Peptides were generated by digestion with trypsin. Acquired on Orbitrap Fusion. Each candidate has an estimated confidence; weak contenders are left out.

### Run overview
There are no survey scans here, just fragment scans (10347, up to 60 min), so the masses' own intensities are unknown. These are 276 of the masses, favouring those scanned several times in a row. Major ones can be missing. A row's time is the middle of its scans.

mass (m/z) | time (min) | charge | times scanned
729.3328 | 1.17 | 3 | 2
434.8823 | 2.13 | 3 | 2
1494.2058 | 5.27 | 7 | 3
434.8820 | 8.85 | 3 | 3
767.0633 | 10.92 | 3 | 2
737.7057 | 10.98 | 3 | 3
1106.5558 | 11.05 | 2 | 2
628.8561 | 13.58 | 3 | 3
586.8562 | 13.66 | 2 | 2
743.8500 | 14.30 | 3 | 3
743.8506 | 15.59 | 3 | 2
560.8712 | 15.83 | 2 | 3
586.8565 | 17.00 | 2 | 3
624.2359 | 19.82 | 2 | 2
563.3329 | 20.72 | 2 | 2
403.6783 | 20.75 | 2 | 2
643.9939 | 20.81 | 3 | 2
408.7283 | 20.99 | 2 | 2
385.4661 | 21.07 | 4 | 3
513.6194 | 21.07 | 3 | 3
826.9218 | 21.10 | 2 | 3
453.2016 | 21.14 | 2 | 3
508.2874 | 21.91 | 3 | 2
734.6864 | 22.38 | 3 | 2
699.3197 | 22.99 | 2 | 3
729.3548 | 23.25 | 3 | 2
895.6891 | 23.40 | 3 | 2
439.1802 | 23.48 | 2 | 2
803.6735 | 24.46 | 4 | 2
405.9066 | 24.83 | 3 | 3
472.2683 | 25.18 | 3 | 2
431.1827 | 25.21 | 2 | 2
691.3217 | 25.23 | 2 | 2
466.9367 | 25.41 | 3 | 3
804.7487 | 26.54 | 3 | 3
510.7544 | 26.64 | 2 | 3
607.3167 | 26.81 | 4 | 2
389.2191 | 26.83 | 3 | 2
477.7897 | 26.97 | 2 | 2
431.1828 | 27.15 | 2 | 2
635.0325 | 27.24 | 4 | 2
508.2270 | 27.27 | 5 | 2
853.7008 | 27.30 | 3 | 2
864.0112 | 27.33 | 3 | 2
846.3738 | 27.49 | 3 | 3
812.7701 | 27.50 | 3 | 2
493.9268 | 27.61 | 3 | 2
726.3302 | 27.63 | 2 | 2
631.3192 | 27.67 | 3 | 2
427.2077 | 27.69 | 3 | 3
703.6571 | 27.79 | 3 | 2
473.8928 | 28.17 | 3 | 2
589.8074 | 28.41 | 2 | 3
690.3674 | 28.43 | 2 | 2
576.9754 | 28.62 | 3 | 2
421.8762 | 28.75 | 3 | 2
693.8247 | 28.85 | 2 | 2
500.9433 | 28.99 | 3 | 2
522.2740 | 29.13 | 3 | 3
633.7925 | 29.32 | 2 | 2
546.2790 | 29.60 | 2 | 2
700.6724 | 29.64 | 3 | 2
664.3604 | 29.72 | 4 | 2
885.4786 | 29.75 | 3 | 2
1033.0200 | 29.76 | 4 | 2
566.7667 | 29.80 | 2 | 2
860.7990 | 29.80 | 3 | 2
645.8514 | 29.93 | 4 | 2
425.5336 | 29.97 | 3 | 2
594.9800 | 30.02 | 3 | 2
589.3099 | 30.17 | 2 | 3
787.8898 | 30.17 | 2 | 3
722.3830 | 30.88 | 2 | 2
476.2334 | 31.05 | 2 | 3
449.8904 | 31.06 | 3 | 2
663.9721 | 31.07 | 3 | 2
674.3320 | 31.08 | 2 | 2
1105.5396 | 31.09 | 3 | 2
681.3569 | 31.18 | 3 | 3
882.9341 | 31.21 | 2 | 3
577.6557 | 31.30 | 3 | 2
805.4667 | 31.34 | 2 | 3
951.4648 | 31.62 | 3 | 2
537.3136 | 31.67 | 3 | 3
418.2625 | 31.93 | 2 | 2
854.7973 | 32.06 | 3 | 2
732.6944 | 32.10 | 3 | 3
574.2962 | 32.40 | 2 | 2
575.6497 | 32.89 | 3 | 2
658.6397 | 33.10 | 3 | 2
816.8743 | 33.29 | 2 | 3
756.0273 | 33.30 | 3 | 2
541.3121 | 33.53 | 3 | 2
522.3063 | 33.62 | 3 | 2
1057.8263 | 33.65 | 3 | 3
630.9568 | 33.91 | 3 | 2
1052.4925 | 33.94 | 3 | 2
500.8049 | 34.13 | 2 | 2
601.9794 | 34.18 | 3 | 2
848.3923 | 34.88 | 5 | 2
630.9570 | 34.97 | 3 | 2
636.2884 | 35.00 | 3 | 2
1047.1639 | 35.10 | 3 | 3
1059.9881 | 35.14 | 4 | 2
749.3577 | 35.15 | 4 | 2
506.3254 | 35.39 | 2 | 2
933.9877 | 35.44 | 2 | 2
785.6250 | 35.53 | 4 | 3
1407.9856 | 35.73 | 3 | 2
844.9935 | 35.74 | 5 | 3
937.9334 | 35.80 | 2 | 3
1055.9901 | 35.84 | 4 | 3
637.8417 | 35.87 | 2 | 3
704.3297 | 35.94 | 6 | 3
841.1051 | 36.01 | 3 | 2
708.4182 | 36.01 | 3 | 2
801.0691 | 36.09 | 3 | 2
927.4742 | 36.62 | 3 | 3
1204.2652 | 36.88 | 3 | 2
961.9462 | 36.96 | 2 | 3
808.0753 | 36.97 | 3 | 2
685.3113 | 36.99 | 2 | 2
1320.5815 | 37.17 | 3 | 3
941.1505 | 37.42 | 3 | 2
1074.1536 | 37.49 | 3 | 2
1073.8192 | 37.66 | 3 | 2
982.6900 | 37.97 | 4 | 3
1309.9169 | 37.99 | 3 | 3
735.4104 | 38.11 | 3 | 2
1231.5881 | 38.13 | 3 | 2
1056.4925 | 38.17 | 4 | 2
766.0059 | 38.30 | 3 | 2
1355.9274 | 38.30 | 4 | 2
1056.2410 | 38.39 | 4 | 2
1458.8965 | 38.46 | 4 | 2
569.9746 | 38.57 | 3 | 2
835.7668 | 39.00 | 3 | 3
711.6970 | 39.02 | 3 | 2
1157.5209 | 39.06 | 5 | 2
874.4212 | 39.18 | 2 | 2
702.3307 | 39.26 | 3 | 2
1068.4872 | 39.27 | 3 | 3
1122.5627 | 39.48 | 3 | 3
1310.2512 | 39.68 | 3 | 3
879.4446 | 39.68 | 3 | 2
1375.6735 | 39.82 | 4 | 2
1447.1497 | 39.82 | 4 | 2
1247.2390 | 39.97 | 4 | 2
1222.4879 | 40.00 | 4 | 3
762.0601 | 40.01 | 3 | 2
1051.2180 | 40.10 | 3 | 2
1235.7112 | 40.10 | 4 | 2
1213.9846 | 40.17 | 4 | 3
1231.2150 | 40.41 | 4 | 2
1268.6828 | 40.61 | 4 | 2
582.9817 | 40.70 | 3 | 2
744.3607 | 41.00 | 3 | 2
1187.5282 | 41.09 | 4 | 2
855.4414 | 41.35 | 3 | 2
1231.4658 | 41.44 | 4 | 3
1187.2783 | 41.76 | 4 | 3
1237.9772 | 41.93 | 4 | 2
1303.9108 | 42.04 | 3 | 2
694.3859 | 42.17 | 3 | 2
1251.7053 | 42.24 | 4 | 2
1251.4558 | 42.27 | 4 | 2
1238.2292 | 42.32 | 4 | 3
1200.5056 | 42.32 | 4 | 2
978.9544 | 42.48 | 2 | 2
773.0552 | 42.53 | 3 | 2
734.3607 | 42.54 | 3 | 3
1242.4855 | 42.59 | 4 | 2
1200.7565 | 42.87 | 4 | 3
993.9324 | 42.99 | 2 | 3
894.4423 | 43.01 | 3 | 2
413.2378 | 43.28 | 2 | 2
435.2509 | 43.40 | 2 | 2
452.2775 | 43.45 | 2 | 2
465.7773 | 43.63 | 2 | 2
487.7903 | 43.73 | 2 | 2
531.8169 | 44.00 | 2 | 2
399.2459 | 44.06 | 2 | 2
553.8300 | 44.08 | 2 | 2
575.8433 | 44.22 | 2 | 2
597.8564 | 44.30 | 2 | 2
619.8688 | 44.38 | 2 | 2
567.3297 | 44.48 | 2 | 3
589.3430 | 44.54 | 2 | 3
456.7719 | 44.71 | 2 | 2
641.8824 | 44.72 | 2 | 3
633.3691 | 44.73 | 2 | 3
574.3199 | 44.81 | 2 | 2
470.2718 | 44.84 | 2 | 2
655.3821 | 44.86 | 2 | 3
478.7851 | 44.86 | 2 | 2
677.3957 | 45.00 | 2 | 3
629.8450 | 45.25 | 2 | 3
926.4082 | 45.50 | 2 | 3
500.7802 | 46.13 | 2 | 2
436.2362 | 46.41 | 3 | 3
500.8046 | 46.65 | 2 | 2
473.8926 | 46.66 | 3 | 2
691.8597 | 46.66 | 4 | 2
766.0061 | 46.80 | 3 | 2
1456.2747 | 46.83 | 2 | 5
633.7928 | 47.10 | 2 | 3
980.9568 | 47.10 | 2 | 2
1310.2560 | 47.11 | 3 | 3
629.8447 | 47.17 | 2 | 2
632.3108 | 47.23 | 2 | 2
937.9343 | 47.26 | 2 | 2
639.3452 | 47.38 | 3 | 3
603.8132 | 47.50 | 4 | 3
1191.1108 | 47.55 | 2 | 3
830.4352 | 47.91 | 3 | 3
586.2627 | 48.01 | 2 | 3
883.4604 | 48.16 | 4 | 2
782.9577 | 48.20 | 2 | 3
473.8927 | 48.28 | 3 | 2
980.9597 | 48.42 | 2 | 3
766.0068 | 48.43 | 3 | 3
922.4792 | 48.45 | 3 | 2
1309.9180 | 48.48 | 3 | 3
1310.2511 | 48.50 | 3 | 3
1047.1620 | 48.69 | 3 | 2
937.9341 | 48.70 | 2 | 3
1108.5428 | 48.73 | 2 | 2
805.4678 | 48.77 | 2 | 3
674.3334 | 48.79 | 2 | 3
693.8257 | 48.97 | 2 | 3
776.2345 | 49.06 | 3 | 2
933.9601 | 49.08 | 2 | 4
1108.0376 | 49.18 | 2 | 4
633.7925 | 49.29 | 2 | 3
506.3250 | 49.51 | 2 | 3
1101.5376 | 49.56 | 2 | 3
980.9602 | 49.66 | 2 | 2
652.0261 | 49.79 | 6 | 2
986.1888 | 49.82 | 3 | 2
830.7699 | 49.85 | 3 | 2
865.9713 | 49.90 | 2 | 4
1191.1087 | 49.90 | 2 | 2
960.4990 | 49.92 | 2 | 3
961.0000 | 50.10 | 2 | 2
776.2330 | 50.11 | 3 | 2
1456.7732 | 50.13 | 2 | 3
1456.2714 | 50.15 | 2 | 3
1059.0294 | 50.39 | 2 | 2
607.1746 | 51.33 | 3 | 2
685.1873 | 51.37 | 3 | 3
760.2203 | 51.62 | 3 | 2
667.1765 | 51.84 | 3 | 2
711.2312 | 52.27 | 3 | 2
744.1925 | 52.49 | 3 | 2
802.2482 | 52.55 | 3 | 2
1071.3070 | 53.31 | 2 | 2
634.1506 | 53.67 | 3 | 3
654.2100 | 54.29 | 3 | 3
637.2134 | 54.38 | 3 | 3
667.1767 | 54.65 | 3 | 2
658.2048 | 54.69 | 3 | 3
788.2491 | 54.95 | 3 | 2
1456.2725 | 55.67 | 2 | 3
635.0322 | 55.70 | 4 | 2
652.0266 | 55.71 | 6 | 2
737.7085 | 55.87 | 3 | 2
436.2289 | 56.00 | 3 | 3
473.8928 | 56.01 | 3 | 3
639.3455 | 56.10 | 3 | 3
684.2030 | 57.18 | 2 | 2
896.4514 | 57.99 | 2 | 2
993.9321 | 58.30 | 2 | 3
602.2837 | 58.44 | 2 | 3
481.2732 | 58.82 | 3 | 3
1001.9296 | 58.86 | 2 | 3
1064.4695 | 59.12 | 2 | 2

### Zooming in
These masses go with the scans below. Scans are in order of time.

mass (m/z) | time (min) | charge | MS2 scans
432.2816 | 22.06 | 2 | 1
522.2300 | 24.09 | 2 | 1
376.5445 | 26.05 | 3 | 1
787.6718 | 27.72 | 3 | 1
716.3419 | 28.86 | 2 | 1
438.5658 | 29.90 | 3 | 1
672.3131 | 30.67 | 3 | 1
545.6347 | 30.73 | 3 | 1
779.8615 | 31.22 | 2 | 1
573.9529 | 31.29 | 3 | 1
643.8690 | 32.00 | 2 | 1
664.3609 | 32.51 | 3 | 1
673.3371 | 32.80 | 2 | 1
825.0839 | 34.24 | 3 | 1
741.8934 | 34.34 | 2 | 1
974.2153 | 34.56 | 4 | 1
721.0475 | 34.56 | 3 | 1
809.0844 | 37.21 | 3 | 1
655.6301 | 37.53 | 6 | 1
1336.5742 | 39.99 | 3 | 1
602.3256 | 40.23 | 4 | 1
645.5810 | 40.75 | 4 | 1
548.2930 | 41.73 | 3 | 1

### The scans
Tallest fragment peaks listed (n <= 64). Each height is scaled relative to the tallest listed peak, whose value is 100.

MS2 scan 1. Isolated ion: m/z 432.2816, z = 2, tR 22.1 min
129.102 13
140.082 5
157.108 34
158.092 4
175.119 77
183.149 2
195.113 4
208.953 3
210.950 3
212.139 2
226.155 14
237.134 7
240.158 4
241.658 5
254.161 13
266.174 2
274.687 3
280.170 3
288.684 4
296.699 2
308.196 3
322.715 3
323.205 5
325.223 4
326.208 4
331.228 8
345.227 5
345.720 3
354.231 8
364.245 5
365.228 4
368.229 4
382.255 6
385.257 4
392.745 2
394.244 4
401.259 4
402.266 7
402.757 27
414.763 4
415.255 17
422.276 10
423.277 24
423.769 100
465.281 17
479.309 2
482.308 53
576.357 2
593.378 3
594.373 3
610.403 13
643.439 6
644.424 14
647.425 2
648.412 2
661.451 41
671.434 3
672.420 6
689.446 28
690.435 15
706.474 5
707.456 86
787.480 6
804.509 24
Rank 1: RPKPPLR
Posterior probability: 99%
Peaks accounted for:
157.11 y1-H2O
158.09 y1-NH3
175.12 y1
195.11 int(PP)
226.16 int(PK)
237.13 b2-NH3
240.16 b4++
241.66 y4++
254.16 b2
280.17 b5-NH3++
288.68 b5++
308.20 int(PPL)
323.21 int(PKP)
345.23 b6++
345.72 y6-NH3++
354.23 y6++
364.25 b3-H2O
365.23 b3-NH3
368.23 y3-NH3
382.26 b3
385.26 y3
423.28 parent-H2O++
423.77 parent-NH3++
465.28 y4-NH3
479.31 b4
482.31 y4
576.36 b5
593.38 y5-NH3
610.40 y5
661.45 a6
671.43 b6-H2O
672.42 b6-NH3
689.45 b6
690.44 y6-NH3
707.46 y6

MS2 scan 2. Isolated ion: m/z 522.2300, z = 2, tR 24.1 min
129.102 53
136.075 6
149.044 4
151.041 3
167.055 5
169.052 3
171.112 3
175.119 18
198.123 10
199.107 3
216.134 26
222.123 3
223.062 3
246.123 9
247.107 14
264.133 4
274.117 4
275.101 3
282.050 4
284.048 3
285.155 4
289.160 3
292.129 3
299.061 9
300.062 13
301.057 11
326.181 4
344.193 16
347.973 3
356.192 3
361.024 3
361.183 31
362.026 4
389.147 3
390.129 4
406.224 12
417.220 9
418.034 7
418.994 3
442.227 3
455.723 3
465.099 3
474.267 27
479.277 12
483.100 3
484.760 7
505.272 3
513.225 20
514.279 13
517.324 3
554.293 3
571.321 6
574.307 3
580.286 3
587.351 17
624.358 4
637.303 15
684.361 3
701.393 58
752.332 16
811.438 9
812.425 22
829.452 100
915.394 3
Rank 1: QYDGYQNR
Posterior probability: 99%
Peaks accounted for:
136.08 imm Y
175.12 y1
264.13 a2
274.12 b2-H2O
275.10 b2-NH3
289.16 y2
292.13 b2
389.15 b3-H2O
390.13 b3-NH3
417.22 y3
513.23 parent-H2O++
580.29 y4
637.30 y5
752.33 y6
915.39 y7
Further peaks fit a co-eluting peptide: SKQNLIGER [z=2] - b2 216.13, b3 344.19, y3 361.18, y4 474.27, b5 571.32, y5 587.35, y6 701.39, y7 829.45

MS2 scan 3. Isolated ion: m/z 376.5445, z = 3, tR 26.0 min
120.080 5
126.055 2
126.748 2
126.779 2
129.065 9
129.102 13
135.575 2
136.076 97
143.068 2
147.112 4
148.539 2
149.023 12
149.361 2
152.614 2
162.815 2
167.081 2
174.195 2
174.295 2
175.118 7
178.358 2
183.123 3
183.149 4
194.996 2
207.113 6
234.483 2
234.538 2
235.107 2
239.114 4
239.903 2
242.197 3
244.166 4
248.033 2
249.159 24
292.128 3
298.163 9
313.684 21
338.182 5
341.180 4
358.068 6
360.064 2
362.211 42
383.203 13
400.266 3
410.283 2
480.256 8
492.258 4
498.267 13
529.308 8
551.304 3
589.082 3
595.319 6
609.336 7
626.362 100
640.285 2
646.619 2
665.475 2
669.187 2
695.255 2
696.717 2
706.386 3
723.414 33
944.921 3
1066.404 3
Rank 1: GAYLPPERPK
Posterior probability: 99%
Peaks accounted for:
129.07 b2
129.10 y1-H2O
136.08 imm Y
147.11 y1
207.11 int(AY-CO)
235.11 int(AY)
244.17 y2
292.13 b3
313.68 y5++
362.21 y6++
383.20 int(PER)
400.27 y3
480.26 int(PPER)
529.31 y4
609.34 y5-NH3
626.36 y5
706.39 y6-NH3
723.41 y6

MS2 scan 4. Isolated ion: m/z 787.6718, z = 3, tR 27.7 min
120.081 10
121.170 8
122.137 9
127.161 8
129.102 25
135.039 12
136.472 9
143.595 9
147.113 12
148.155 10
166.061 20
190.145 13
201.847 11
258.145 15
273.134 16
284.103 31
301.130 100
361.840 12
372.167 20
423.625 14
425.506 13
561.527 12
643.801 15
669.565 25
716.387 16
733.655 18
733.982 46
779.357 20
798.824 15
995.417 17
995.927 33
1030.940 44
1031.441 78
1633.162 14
Rank 1: YHAGERPYVC(cam)SDC(cam)GESFAQK
Posterior probability: 60%
Peaks accounted for:
120.08 imm F
129.10 y1-H2O
147.11 y1
258.15 y2-NH3
273.13 a2
301.13 b2
372.17 b3
995.42 y17++
995.93 y17++ M+1
1030.94 y18++
1031.44 y18++ M+1

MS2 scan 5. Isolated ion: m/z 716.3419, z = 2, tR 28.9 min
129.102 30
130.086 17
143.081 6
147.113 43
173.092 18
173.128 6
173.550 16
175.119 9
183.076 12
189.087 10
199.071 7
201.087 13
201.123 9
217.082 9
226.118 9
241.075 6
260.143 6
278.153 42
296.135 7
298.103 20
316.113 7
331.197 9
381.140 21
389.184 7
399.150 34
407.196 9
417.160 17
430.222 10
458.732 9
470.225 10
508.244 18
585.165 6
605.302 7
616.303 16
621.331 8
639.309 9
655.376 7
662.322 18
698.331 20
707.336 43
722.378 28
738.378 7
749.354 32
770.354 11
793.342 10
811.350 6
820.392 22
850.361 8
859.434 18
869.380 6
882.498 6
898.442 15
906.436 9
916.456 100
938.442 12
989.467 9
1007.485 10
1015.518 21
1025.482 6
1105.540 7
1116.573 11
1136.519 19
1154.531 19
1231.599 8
Rank 1: EADTVGHTLTEMK
Posterior probability: 99%
Peaks accounted for:
129.10 y1-H2O
130.09 y1-NH3
147.11 y1
173.09 a2
173.13 int(TV-CO)
183.08 b2-H2O
189.09 int(DT-CO)
199.07 int(DT-H2O)
201.09 b2
201.12 int(TV)
217.08 int(DT)
260.14 y2-H2O
278.15 y2
296.14 int(GHT)
298.10 b3-H2O
316.11 b3
389.18 y3-H2O
399.15 b4-H2O
407.20 y3
417.16 b4
430.22 y7++
458.73 y8++
508.24 y4
616.30 y11++
621.33 y5
707.34 parent-H2O++
722.38 y6
793.34 b8-H2O
811.35 b8
859.43 y7
898.44 y8-H2O
906.44 b9-H2O
916.46 y8
1007.49 b10-H2O
1015.52 y9
1025.48 b10
1116.57 y10
1136.52 b11-H2O
1154.53 b11
1231.60 y11

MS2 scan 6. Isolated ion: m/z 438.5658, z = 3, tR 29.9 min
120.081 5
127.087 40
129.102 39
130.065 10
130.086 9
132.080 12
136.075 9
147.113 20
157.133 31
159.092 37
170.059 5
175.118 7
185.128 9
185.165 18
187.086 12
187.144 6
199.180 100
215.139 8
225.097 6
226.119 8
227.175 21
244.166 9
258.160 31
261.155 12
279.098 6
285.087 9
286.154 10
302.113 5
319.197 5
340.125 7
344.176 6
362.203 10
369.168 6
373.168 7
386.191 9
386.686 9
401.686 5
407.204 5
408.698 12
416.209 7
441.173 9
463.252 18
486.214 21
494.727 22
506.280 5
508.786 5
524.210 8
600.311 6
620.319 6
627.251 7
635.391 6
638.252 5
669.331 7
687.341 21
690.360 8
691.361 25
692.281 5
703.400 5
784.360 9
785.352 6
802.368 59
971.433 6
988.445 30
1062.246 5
Rank 1: LIVWDSHTTNK
Posterior probability: 99%
Peaks accounted for:
129.10 y1-H2O
130.09 y1-NH3
147.11 y1
159.09 imm W
199.18 a2
225.10 int(SH)
227.18 b2
258.16 int(VW-CO)
261.16 y2
286.15 int(VW)
302.11 int(WD)
340.13 int(DSH)
344.18 y6++
362.20 y3
401.69 y7++
441.17 int(DSHT)
463.25 y4
486.21 y8-NH3++
494.73 y8++
600.31 y5
669.33 y6-H2O
687.34 y6
784.36 y7-H2O
802.37 y7
988.45 y8

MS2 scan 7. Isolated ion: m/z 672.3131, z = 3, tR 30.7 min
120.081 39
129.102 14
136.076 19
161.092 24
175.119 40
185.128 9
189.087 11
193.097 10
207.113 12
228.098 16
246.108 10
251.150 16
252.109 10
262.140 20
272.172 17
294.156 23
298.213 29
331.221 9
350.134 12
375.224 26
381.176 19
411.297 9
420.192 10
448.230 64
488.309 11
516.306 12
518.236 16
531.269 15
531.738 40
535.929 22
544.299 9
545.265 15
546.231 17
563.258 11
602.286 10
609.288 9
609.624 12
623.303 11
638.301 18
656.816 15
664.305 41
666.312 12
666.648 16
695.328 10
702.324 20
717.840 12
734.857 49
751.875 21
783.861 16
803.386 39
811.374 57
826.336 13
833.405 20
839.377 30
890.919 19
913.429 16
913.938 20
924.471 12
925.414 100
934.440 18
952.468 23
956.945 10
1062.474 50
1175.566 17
Rank 1: TSGYHGVHIHNFTDSWR via the M+1 peak
Posterior probability: 90%
Peaks accounted for:
120.08 imm F
136.08 imm Y
161.09 a2
175.12 y1
189.09 b2
228.10 b3-H2O
246.11 b3
251.15 int(HI)
252.11 int(HN)
294.16 int(HGV)
420.19 b8++
448.23 y3
518.24 a5
531.74 y8++
545.27 b10++
546.23 b5
563.26 y4
602.29 b11++
609.29 y15+++
609.62 y15+++ M+1
638.30 y16+++
656.82 y10++
664.31 y5
666.31 parent-NH3+++
666.65 parent-NH3+++ M+1
702.32 b7
734.86 y12++
783.86 b14++
803.39 y13++
811.37 y6
839.38 b8
913.43 y15++
913.94 y15++ M+1
924.47 a9
925.41 y7
952.47 b9
956.95 y16++
1062.47 y8
1175.57 y9

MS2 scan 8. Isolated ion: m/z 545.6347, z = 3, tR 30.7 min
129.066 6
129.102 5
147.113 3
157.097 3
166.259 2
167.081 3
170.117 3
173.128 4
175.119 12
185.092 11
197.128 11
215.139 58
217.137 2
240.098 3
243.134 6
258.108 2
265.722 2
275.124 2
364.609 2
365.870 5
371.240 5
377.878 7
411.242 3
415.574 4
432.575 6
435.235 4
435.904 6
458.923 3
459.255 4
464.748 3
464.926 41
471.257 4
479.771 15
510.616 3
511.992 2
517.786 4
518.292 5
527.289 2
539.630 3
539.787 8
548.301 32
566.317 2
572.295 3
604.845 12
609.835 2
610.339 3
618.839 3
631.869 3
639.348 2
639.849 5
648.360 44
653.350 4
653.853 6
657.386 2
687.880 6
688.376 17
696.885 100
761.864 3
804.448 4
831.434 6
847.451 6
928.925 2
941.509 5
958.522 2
Rank 1: EIPSIHHFFRPVR
Posterior probability: 99%
Peaks accounted for:
157.10 int(PS-CO)
167.08 int(PS-H2O)
175.12 y1
185.09 int(PS)
197.13 int(PV)
215.14 a2
243.13 b2
275.12 int(HH)
371.24 y3
411.24 y6++
432.58 y10+++
435.24 int(PSIH)
464.93 y11+++
471.26 y7-NH3++
479.77 y7++
539.63 parent-H2O+++
539.79 y8-NH3++
548.30 y8++
572.30 int(PSIHH)
604.85 y9++
639.35 y10-H2O++
639.85 y10-NH3++
648.36 y10++
657.39 y5-NH3
687.88 y11-H2O++
688.38 y11-NH3++
696.89 y11++
804.45 y6-NH3
941.51 y7-NH3

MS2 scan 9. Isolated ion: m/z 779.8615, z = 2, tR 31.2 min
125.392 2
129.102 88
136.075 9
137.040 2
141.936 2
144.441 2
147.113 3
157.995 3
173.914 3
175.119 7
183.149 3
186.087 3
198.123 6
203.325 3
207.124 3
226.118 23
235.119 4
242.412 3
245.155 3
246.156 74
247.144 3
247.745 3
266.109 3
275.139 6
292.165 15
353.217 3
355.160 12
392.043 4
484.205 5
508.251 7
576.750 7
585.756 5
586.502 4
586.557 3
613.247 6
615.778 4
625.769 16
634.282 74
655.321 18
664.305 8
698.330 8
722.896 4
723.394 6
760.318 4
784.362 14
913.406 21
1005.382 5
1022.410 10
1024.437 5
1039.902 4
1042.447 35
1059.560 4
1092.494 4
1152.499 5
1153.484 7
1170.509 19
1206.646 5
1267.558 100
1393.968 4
Rank 1: YKPQEEEFFDAR
Posterior probability: 99%
Peaks accounted for:
136.08 imm Y
175.12 y1
198.12 int(PQ-CO)
226.12 int(PQ)
246.16 y2
275.14 b2-NH3
292.17 b2
355.16 int(PQE)
484.21 int(PQEE)
508.25 y4
576.75 y9-H2O++
585.76 y9++
613.25 int(PQEEE)
625.77 y10-NH3++
634.28 y10++
655.32 y5
698.33 y11++
760.32 int(PQEEEF)
784.36 y6
913.41 y7
1024.44 y8-H2O
1042.45 y8
1152.50 y9-H2O
1153.48 y9-NH3
1170.51 y9
1267.56 y10

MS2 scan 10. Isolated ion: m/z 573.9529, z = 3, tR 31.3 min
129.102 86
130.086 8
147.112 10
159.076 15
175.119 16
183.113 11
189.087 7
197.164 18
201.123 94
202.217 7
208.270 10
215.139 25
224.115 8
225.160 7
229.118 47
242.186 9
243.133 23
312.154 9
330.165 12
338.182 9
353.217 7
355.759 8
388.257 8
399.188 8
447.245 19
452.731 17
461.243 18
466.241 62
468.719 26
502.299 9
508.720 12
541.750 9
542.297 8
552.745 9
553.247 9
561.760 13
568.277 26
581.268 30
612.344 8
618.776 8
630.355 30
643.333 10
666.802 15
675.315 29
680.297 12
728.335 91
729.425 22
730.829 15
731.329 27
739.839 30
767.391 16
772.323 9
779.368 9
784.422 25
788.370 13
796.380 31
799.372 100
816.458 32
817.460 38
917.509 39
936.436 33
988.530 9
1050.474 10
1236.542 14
Rank 1: KLEIDANHAFDQYR
Posterior probability: 99%
Peaks accounted for:
175.12 y1
201.12 int(ID-CO)
215.14 int(LE-CO)
225.16 b2-NH3
229.12 int(ID)
242.19 b2
243.13 int(LE)
338.18 y2
353.22 b3-H2O
452.73 b8-NH3++
461.24 b8++
466.24 y3
468.72 y7++
552.75 y9-NH3++
553.25 y9-NH3++ M+1
568.28 parent-NH3+++
581.27 y4
618.78 y10++
666.80 y11-NH3++
675.32 y11++
728.34 y5
730.83 y12-H2O++
731.33 y12-NH3++
739.84 y12++
767.39 b7-NH3
784.42 b7
796.38 y13++
799.37 y6
936.44 y7
1050.47 y8
1236.54 y10

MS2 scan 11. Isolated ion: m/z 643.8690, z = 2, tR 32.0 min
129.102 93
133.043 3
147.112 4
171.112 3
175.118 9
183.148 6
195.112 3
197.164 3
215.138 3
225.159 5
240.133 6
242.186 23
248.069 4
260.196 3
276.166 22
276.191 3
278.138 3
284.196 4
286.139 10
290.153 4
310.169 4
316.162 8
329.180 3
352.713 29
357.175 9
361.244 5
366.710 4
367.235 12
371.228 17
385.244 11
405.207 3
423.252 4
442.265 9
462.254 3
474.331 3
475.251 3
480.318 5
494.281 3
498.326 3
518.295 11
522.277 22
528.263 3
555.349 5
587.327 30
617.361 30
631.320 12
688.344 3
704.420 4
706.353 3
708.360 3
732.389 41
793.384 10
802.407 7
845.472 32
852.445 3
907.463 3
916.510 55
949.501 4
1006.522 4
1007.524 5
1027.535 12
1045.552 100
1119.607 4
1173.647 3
Rank 1: LKEAIDVLETR
Posterior probability: 99%
Peaks accounted for:
175.12 y1
225.16 b2-NH3
242.19 b2
276.17 y2
329.18 int(KEA)
371.23 b3
405.21 y3
442.27 b4
518.30 y4
555.35 b5
587.33 y10++
617.36 y5
732.39 y6
845.47 y7
916.51 y8
1027.54 y9-H2O
1045.55 y9
1173.65 y10

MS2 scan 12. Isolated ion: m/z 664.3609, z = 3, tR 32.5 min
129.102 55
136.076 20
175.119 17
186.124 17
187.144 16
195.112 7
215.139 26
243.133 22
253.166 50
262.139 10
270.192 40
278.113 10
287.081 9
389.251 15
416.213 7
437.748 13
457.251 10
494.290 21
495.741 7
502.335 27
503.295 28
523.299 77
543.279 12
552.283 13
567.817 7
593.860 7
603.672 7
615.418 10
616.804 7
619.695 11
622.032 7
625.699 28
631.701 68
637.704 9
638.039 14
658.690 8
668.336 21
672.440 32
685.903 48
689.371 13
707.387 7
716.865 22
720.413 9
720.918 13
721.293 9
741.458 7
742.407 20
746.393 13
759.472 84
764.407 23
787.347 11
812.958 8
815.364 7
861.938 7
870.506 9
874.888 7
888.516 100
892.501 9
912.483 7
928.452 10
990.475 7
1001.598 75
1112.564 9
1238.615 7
Rank 1: LRPSS(ph)PSGKLESGIILTR
Posterior probability: 95%
Peaks accounted for:
175.12 y1
186.12 y3-H2O++
187.14 int(LT-CO)
215.14 int(LT)
243.13 int(LE)
253.17 b2-NH3
270.19 b2
389.25 y3
495.74 b9++
502.34 y4
503.30 b10-H3PO4++
523.30 b5-H3PO4
543.28 b10-H2O++
552.28 b10++
567.82 b11-H3PO4++
593.86 y11++
615.42 y5
616.80 b11++
631.70 parent-H3PO4+++
658.69 parent-NH3+++
672.44 y6
685.90 y13++
707.39 b7-H3PO4
720.41 y14-H3PO4++
720.92 y14-H3PO4++ M+1
741.46 y7-H2O
759.47 y7
764.41 b8-H3PO4
787.35 b7-H2O
870.51 y8-H2O
888.52 y8
892.50 b9-H3PO4
990.48 b9
1001.60 y9

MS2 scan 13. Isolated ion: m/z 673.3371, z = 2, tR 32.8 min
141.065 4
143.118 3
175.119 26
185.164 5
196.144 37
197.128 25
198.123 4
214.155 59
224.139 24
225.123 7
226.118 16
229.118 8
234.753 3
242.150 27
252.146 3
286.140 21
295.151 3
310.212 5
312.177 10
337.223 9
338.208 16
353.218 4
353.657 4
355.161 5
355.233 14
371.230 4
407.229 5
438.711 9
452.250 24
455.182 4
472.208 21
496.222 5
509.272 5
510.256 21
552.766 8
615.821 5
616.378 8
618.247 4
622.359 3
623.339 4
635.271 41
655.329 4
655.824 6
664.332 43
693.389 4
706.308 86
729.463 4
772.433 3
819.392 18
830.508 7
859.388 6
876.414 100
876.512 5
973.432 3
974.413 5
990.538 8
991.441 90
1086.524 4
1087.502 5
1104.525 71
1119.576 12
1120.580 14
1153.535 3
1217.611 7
Rank 1: QLLDGLAYC(cam)HR
Posterior probability: 99%
Peaks accounted for:
175.12 y1
214.16 a2
224.14 b2-H2O
225.12 b2-NH3
229.12 int(LD)
242.15 b2
286.14 int(LDG)
295.15 y2-NH3
312.18 y2
337.22 b3-H2O
338.21 b3-NH3
353.66 y5++
355.23 b3
438.71 y7++
452.25 b4-H2O
455.18 y3-NH3
472.21 y3
496.22 y8++
509.27 b5-H2O
510.26 b5-NH3
552.77 y9++
618.25 y4-NH3
622.36 b6-H2O
623.34 b6-NH3
635.27 y4
664.33 parent-H2O++
693.39 b7-H2O
706.31 y5
819.39 y6
859.39 y7-NH3
876.41 y7
973.43 y8-H2O
974.41 y8-NH3
991.44 y8
1086.52 y9-H2O
1087.50 y9-NH3
1104.53 y9
1153.54 b10-H2O
1217.61 y10

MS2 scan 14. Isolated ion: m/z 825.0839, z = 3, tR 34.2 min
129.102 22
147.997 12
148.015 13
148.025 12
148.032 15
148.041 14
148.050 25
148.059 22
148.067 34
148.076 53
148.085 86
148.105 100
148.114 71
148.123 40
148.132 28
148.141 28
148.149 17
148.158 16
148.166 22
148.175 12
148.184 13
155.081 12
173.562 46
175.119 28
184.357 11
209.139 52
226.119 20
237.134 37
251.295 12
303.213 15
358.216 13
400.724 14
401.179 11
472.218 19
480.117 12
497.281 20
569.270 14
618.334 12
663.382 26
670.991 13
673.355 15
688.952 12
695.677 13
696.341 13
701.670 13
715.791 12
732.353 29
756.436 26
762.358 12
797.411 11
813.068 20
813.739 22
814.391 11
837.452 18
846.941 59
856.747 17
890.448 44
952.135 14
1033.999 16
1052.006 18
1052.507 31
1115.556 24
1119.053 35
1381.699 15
Rank 1: HVAELLHYESSEQLEELYKR
Posterior probability: 90%
Peaks accounted for:
175.12 y1
209.14 a2
237.13 b2
303.21 y2
400.72 b7++
663.38 b6
762.36 b13++
837.45 y6
1119.05 y18++
1381.70 y11

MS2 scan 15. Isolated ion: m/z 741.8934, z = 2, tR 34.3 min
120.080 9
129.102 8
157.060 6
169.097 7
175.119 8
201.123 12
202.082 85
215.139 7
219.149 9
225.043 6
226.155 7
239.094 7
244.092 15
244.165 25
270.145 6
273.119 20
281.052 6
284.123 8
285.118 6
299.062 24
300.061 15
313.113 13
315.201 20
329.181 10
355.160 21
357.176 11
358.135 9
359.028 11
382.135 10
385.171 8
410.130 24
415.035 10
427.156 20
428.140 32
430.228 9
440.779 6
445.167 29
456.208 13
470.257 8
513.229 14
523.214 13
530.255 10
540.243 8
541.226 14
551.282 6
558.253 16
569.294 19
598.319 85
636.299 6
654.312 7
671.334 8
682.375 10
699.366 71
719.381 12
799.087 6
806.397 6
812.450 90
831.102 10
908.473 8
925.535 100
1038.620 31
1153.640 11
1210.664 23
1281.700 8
Rank 1: SNAGDIIITPADAPK
Posterior probability: 99%
Peaks accounted for:
129.10 y1-H2O
169.10 int(PA)
202.08 b2
215.14 int(IT)
226.16 y2-H2O
244.09 int(AGD)
244.17 y2
270.15 int(TPA)
273.12 b3
284.12 int(PAD)
313.11 b4-NH3
315.20 y3
355.16 int(PADA)
357.18 int(AGDI)
358.14 int(NAGD)
385.17 int(TPAD)
427.16 b5-H2O
428.14 b5-NH3
430.23 y4
445.17 b5
530.26 a6
540.24 b6-H2O
541.23 b6-NH3
558.25 b6
598.32 y6
654.31 b7-NH3
671.33 b7
699.37 y7
812.45 y8
925.54 y9
1038.62 y10
1153.64 y11
1210.66 y12
1281.70 y13

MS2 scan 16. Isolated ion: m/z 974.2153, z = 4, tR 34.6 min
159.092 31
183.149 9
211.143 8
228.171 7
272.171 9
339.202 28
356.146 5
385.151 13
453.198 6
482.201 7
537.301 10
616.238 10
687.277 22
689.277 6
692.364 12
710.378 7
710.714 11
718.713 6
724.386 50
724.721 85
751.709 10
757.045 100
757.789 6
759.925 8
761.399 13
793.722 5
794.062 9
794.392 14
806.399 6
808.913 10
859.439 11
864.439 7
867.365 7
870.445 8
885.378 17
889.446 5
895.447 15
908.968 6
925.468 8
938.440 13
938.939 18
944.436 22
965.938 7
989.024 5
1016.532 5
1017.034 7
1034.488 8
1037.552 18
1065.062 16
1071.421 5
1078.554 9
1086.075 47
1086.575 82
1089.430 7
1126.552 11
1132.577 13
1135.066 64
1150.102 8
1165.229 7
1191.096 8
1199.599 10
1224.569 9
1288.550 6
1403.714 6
Rank 1: ESWPGMGSGEAPTPLQPPEEVTPHPATPARRPPS(ph)PR
Posterior probability: 40%
Alternatives: ESWPGMGSGEAPTPLQPPEEVTPHPAT(ph)PARRPPSPR (25%)
The site of the modification is ambiguous.
Peaks accounted for under the best match:
159.09 imm W
272.17 y2
339.20 int(PLQ)
356.15 int(PEE)
385.15 b3-H2O
453.20 int(PPEE)
482.20 b4-H2O
537.30 int(PTPLQ)
757.05 y20+++
759.93 y14-H3PO4++
808.91 y14++
859.44 y15++
908.97 y16++
989.02 y18-H3PO4++
1037.55 y19-H3PO4++
1071.42 b11-H2O
1086.08 y20-H3PO4++
1086.58 y20-H3PO4++ M+1
1089.43 b11
1126.55 y20-NH3++
1135.07 y20++
1150.10 y21-H3PO4++

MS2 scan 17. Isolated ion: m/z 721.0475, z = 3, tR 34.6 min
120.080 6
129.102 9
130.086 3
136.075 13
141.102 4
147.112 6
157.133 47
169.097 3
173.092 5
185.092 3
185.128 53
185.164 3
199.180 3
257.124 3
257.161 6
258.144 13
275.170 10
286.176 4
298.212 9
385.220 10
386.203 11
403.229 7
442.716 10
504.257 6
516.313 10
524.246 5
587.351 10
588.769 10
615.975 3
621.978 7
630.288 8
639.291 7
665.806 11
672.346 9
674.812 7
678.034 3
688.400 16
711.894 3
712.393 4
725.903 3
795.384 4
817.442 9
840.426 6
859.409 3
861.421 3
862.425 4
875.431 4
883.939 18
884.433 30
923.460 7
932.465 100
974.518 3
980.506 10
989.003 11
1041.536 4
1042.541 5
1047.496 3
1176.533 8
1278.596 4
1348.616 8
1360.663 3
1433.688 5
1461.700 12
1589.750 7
Rank 1: ALLPSYRPAPDYETAIQQK
Posterior probability: 99%
Peaks accounted for:
129.10 y1-H2O
130.09 y1-NH3
136.08 imm Y
141.10 int(PA-CO)
147.11 y1
157.13 a2
169.10 int(PA)
173.09 int(TA)
185.09 int(PS)
185.13 b2
257.12 int(QQ)
257.16 y2-H2O
258.14 y2-NH3
275.17 y2
286.18 int(TAI)
298.21 b3
385.22 y3-H2O
386.20 y3-NH3
403.23 y3
504.26 int(PSYR)
516.31 y4
587.35 y5
621.98 y16+++
672.35 int(PSYRPA)
688.40 y6
817.44 y7
840.43 y14++
875.43 y15-NH3++
883.94 y15++
884.43 y15++ M+1
923.46 y16-H2O++
932.47 y16++
980.51 y8
989.00 y17++
1360.66 y12

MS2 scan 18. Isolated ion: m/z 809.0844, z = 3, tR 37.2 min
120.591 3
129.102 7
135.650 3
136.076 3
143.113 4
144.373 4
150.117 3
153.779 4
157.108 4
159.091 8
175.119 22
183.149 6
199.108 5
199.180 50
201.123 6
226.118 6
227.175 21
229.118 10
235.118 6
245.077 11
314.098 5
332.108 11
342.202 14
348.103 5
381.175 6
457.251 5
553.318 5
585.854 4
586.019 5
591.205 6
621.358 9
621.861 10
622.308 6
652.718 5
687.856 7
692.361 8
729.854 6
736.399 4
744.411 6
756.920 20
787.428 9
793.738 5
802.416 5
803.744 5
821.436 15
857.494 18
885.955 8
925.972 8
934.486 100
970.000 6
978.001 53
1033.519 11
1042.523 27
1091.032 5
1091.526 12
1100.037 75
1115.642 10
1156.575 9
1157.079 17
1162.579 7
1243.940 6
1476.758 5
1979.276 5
Rank 1: LLDESPEEGVDRLDLYAVHVR
Posterior probability: 99%
Peaks accounted for:
136.08 imm Y
157.11 y1-H2O
175.12 y1
199.18 a2
201.12 int(LD-CO)
227.18 b2
229.12 int(LD)
245.08 int(DE)
314.10 int(DES-H2O)
332.11 int(DES)
342.20 b3
621.36 y10++
621.86 y10++ M+1
744.41 y6
756.92 y13++
821.44 y14++
857.49 y7
885.96 y15++
925.97 y16-NH3++
934.49 y16++
978.00 y17++
1033.52 y18-H2O++
1042.52 y18++
1091.03 y19-H2O++
1091.53 y19-NH3++
1100.04 y19++
1156.58 y20++
1157.08 y20++ M+1

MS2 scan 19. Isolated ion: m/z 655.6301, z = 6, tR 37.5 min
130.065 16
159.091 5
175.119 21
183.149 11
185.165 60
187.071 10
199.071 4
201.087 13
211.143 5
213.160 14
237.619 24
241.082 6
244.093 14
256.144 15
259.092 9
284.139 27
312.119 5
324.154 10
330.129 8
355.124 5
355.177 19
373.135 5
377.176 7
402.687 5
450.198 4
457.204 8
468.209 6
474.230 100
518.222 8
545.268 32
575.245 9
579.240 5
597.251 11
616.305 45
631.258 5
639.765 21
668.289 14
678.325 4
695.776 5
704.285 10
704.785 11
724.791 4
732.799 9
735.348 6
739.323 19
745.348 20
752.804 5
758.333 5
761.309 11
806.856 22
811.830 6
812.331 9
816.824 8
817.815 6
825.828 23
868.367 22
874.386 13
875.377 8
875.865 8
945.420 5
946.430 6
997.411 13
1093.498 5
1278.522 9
Rank 1: VIPLAQDHEDENEEGGEVPWAPPEGSEAAEEAAPSDR via the M+1 peak
Posterior probability: 90%
Peaks accounted for:
159.09 imm W
175.12 y1
183.15 int(IP-CO)
185.17 a2
187.07 int(EG)
201.09 int(EA)
211.14 int(IP)
213.16 b2
237.62 y4++
241.08 int(EE-H2O)
244.09 int(QD)
256.14 int(PW-CO)
259.09 int(EE)
284.14 int(PW)
312.12 int(AEE-H2O)
324.15 int(PPE)
330.13 int(AEE)
355.12 int(ENE-H2O)
355.18 int(PWA)
373.14 int(ENE)
377.18 y3
457.20 y4-NH3
468.21 int(PPEGS)
474.23 y4
545.27 y5
597.25 int(PPEGSE)
616.31 y6
678.33 int(PWAPPE)
745.35 y7
758.33 y15++
806.86 y16++
874.39 y8
945.42 y9
946.43 y9 M+1

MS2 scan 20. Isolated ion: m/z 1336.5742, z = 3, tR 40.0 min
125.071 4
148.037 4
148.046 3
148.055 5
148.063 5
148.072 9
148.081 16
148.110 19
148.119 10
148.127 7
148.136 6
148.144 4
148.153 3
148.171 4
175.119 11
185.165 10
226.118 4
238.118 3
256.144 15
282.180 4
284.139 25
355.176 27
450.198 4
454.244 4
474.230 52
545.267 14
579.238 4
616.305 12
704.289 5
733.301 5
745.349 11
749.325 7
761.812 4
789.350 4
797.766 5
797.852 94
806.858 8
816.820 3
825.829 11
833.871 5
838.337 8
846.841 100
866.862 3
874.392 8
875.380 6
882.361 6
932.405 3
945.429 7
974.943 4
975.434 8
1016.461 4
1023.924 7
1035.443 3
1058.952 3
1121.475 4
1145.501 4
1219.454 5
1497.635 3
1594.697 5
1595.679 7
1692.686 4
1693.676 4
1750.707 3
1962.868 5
Rank 1: VIPLAQDHEDENEEGGEVPWAPPEGS(ph)EAAEEAAPSDR
Posterior probability: 85%
Peaks accounted for:
175.12 y1
185.17 a2
256.14 int(PW-CO)
282.18 int(PLA)
284.14 int(PW)
355.18 int(PWA)
454.24 int(VPWA)
474.23 y4
545.27 y5
616.31 y6
745.35 y7
749.33 y15-H3PO4++
797.85 y16-H3PO4++
838.34 y16-NH3++
846.84 y16++
874.39 y8
882.36 y17++
945.43 y9
974.94 y19-H3PO4++
1016.46 y10
1023.92 y19++
1145.50 y11
1497.64 y15-H3PO4
1594.70 y16-H3PO4
1692.69 y16
1693.68 y31++

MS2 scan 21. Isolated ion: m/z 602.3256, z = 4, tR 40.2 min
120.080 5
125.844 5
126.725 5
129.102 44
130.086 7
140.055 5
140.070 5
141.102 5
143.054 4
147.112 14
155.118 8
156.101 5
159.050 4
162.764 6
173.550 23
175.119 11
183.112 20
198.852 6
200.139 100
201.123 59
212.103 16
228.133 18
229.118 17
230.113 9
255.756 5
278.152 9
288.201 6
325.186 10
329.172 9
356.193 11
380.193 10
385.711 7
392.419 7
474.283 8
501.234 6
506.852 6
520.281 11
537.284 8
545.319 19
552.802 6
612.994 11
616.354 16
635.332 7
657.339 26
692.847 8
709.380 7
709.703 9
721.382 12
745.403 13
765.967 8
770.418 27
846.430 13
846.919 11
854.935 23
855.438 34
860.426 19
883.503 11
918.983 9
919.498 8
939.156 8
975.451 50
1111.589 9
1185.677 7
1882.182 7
Rank 1: NLQTIKPNLDSANNLLHEIMK
Posterior probability: 99%
Peaks accounted for:
129.10 y1-H2O
130.09 y1-NH3
147.11 y1
200.14 a2
228.13 b2
278.15 y2
325.19 int(PNL)
329.17 y5++
356.19 b3
380.19 int(LHE)
385.71 y6++
520.28 y4
612.99 y16+++
635.33 y11++
657.34 y5
692.85 y12++
770.42 y6
846.43 y15-NH3++
854.94 y15++
855.44 y15++ M+1
883.50 y7
918.98 y16++
1111.59 y9
Further peaks fit a co-eluting peptide: DLDDEAAWIR [z=2] - y1 175.12, b2 229.12, y2 288.20, y3 474.28, y4 545.32, y5 616.35, y7 860.43, y8 975.45

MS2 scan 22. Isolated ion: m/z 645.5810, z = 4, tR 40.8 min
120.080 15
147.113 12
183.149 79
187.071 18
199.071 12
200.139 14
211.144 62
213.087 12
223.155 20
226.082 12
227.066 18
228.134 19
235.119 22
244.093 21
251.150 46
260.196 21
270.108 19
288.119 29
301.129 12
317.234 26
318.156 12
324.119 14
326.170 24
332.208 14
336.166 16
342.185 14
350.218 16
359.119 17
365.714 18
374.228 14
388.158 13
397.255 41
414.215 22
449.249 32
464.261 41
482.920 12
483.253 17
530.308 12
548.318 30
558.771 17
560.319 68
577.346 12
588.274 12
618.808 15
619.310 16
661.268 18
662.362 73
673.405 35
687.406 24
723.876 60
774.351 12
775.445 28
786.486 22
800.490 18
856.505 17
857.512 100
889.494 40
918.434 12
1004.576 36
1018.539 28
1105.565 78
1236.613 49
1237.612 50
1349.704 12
Rank 1: TPHLVNLNEDPLMSECLLYHIK
Posterior probability: 99%
Peaks accounted for:
147.11 y1
183.15 int(PL-CO)
200.14 int(NL-CO)
211.14 int(PL)
213.09 int(DP)
223.16 int(HL-CO)
226.08 int(NE-H2O)
228.13 int(NL)
235.12 int(PH)
244.09 int(NE)
251.15 int(HL)
260.20 y2
301.13 int(YH)
318.16 b3-H2O
326.17 int(DPL)
336.17 b3
342.19 int(PLM)
350.22 int(HLV)
359.12 int(NED)
397.26 y3
414.22 int(LYH)
449.25 b4
464.26 int(HLVN)
482.92 y12+++
483.25 y12+++ M+1
530.31 b5-H2O
548.32 b5
558.77 b10-NH3++
560.32 y4
618.81 y10++
619.31 y10++ M+1
661.27 int(PLMSEC)
662.36 b6
673.41 y5
723.88 y12++
775.45 b7
786.49 y6
889.49 b8
1018.54 b9
1105.57 y9
1236.61 y10
1237.61 y10 M+1
1349.70 y11

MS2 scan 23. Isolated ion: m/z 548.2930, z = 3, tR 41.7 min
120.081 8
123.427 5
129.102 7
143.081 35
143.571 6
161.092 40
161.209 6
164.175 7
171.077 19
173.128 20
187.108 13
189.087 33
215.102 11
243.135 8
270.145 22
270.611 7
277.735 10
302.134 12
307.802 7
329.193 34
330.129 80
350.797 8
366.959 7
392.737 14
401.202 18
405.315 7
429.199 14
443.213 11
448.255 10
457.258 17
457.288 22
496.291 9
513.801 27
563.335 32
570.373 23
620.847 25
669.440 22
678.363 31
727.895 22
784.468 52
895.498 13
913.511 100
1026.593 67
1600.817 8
Rank 1: STVDDVIEDVIKGPR
Posterior probability: 99%
Peaks accounted for:
161.09 a2
171.08 b2-H2O
187.11 int(VD-CO)
189.09 b2
215.10 int(VD)
243.14 int(IE)
270.15 b3-H2O
329.19 y3
330.13 int(VDD)
392.74 y7++
429.20 int(VDDV)
443.21 int(DDVI)
448.26 y8-H2O++
457.26 y8++
457.29 y4
513.80 y9++
563.34 y10++
570.37 y5
620.85 y11++
669.44 y6
678.36 y12++
727.90 y13++
784.47 y7
895.50 y8-H2O
913.51 y8
1026.59 y9

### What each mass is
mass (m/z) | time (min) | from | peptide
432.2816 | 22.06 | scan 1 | RPKPPLR
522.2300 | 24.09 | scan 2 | QYDGYQNR
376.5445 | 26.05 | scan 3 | GAYLPPERPK
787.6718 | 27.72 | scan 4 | YHAGERPYVC(cam)SDC(cam)GESFAQK (uncertain)
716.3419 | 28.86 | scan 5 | EADTVGHTLTEMK
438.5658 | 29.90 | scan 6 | LIVWDSHTTNK
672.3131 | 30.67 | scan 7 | TSGYHGVHIHNFTDSWR via the M+1 peak
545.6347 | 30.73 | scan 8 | EIPSIHHFFRPVR
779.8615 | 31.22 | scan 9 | YKPQEEEFFDAR
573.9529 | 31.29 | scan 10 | KLEIDANHAFDQYR
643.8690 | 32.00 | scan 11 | LKEAIDVLETR
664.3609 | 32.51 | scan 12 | LRPSS(ph)PSGKLESGIILTR
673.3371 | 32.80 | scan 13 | QLLDGLAYC(cam)HR
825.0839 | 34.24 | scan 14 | HVAELLHYESSEQLEELYKR
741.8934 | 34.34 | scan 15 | SNAGDIIITPADAPK
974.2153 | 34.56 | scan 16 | ESWPGMGSGEAPTPLQPPEEVTPHPATPARRPPS(ph)PR (only a guess)
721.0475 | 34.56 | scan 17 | ALLPSYRPAPDYETAIQQK
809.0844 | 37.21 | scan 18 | LLDESPEEGVDRLDLYAVHVR
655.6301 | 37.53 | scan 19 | VIPLAQDHEDENEEGGEVPWAPPEGSEAAEEAAPSDR via the M+1 peak
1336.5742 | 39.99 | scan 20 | VIPLAQDHEDENEEGGEVPWAPPEGS(ph)EAAEEAAPSDR
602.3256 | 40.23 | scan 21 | NLQTIKPNLDSANNLLHEIMK
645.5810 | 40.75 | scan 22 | TPHLVNLNEDPLMSECLLYHIK
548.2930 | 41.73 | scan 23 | STVDDVIEDVIKGPR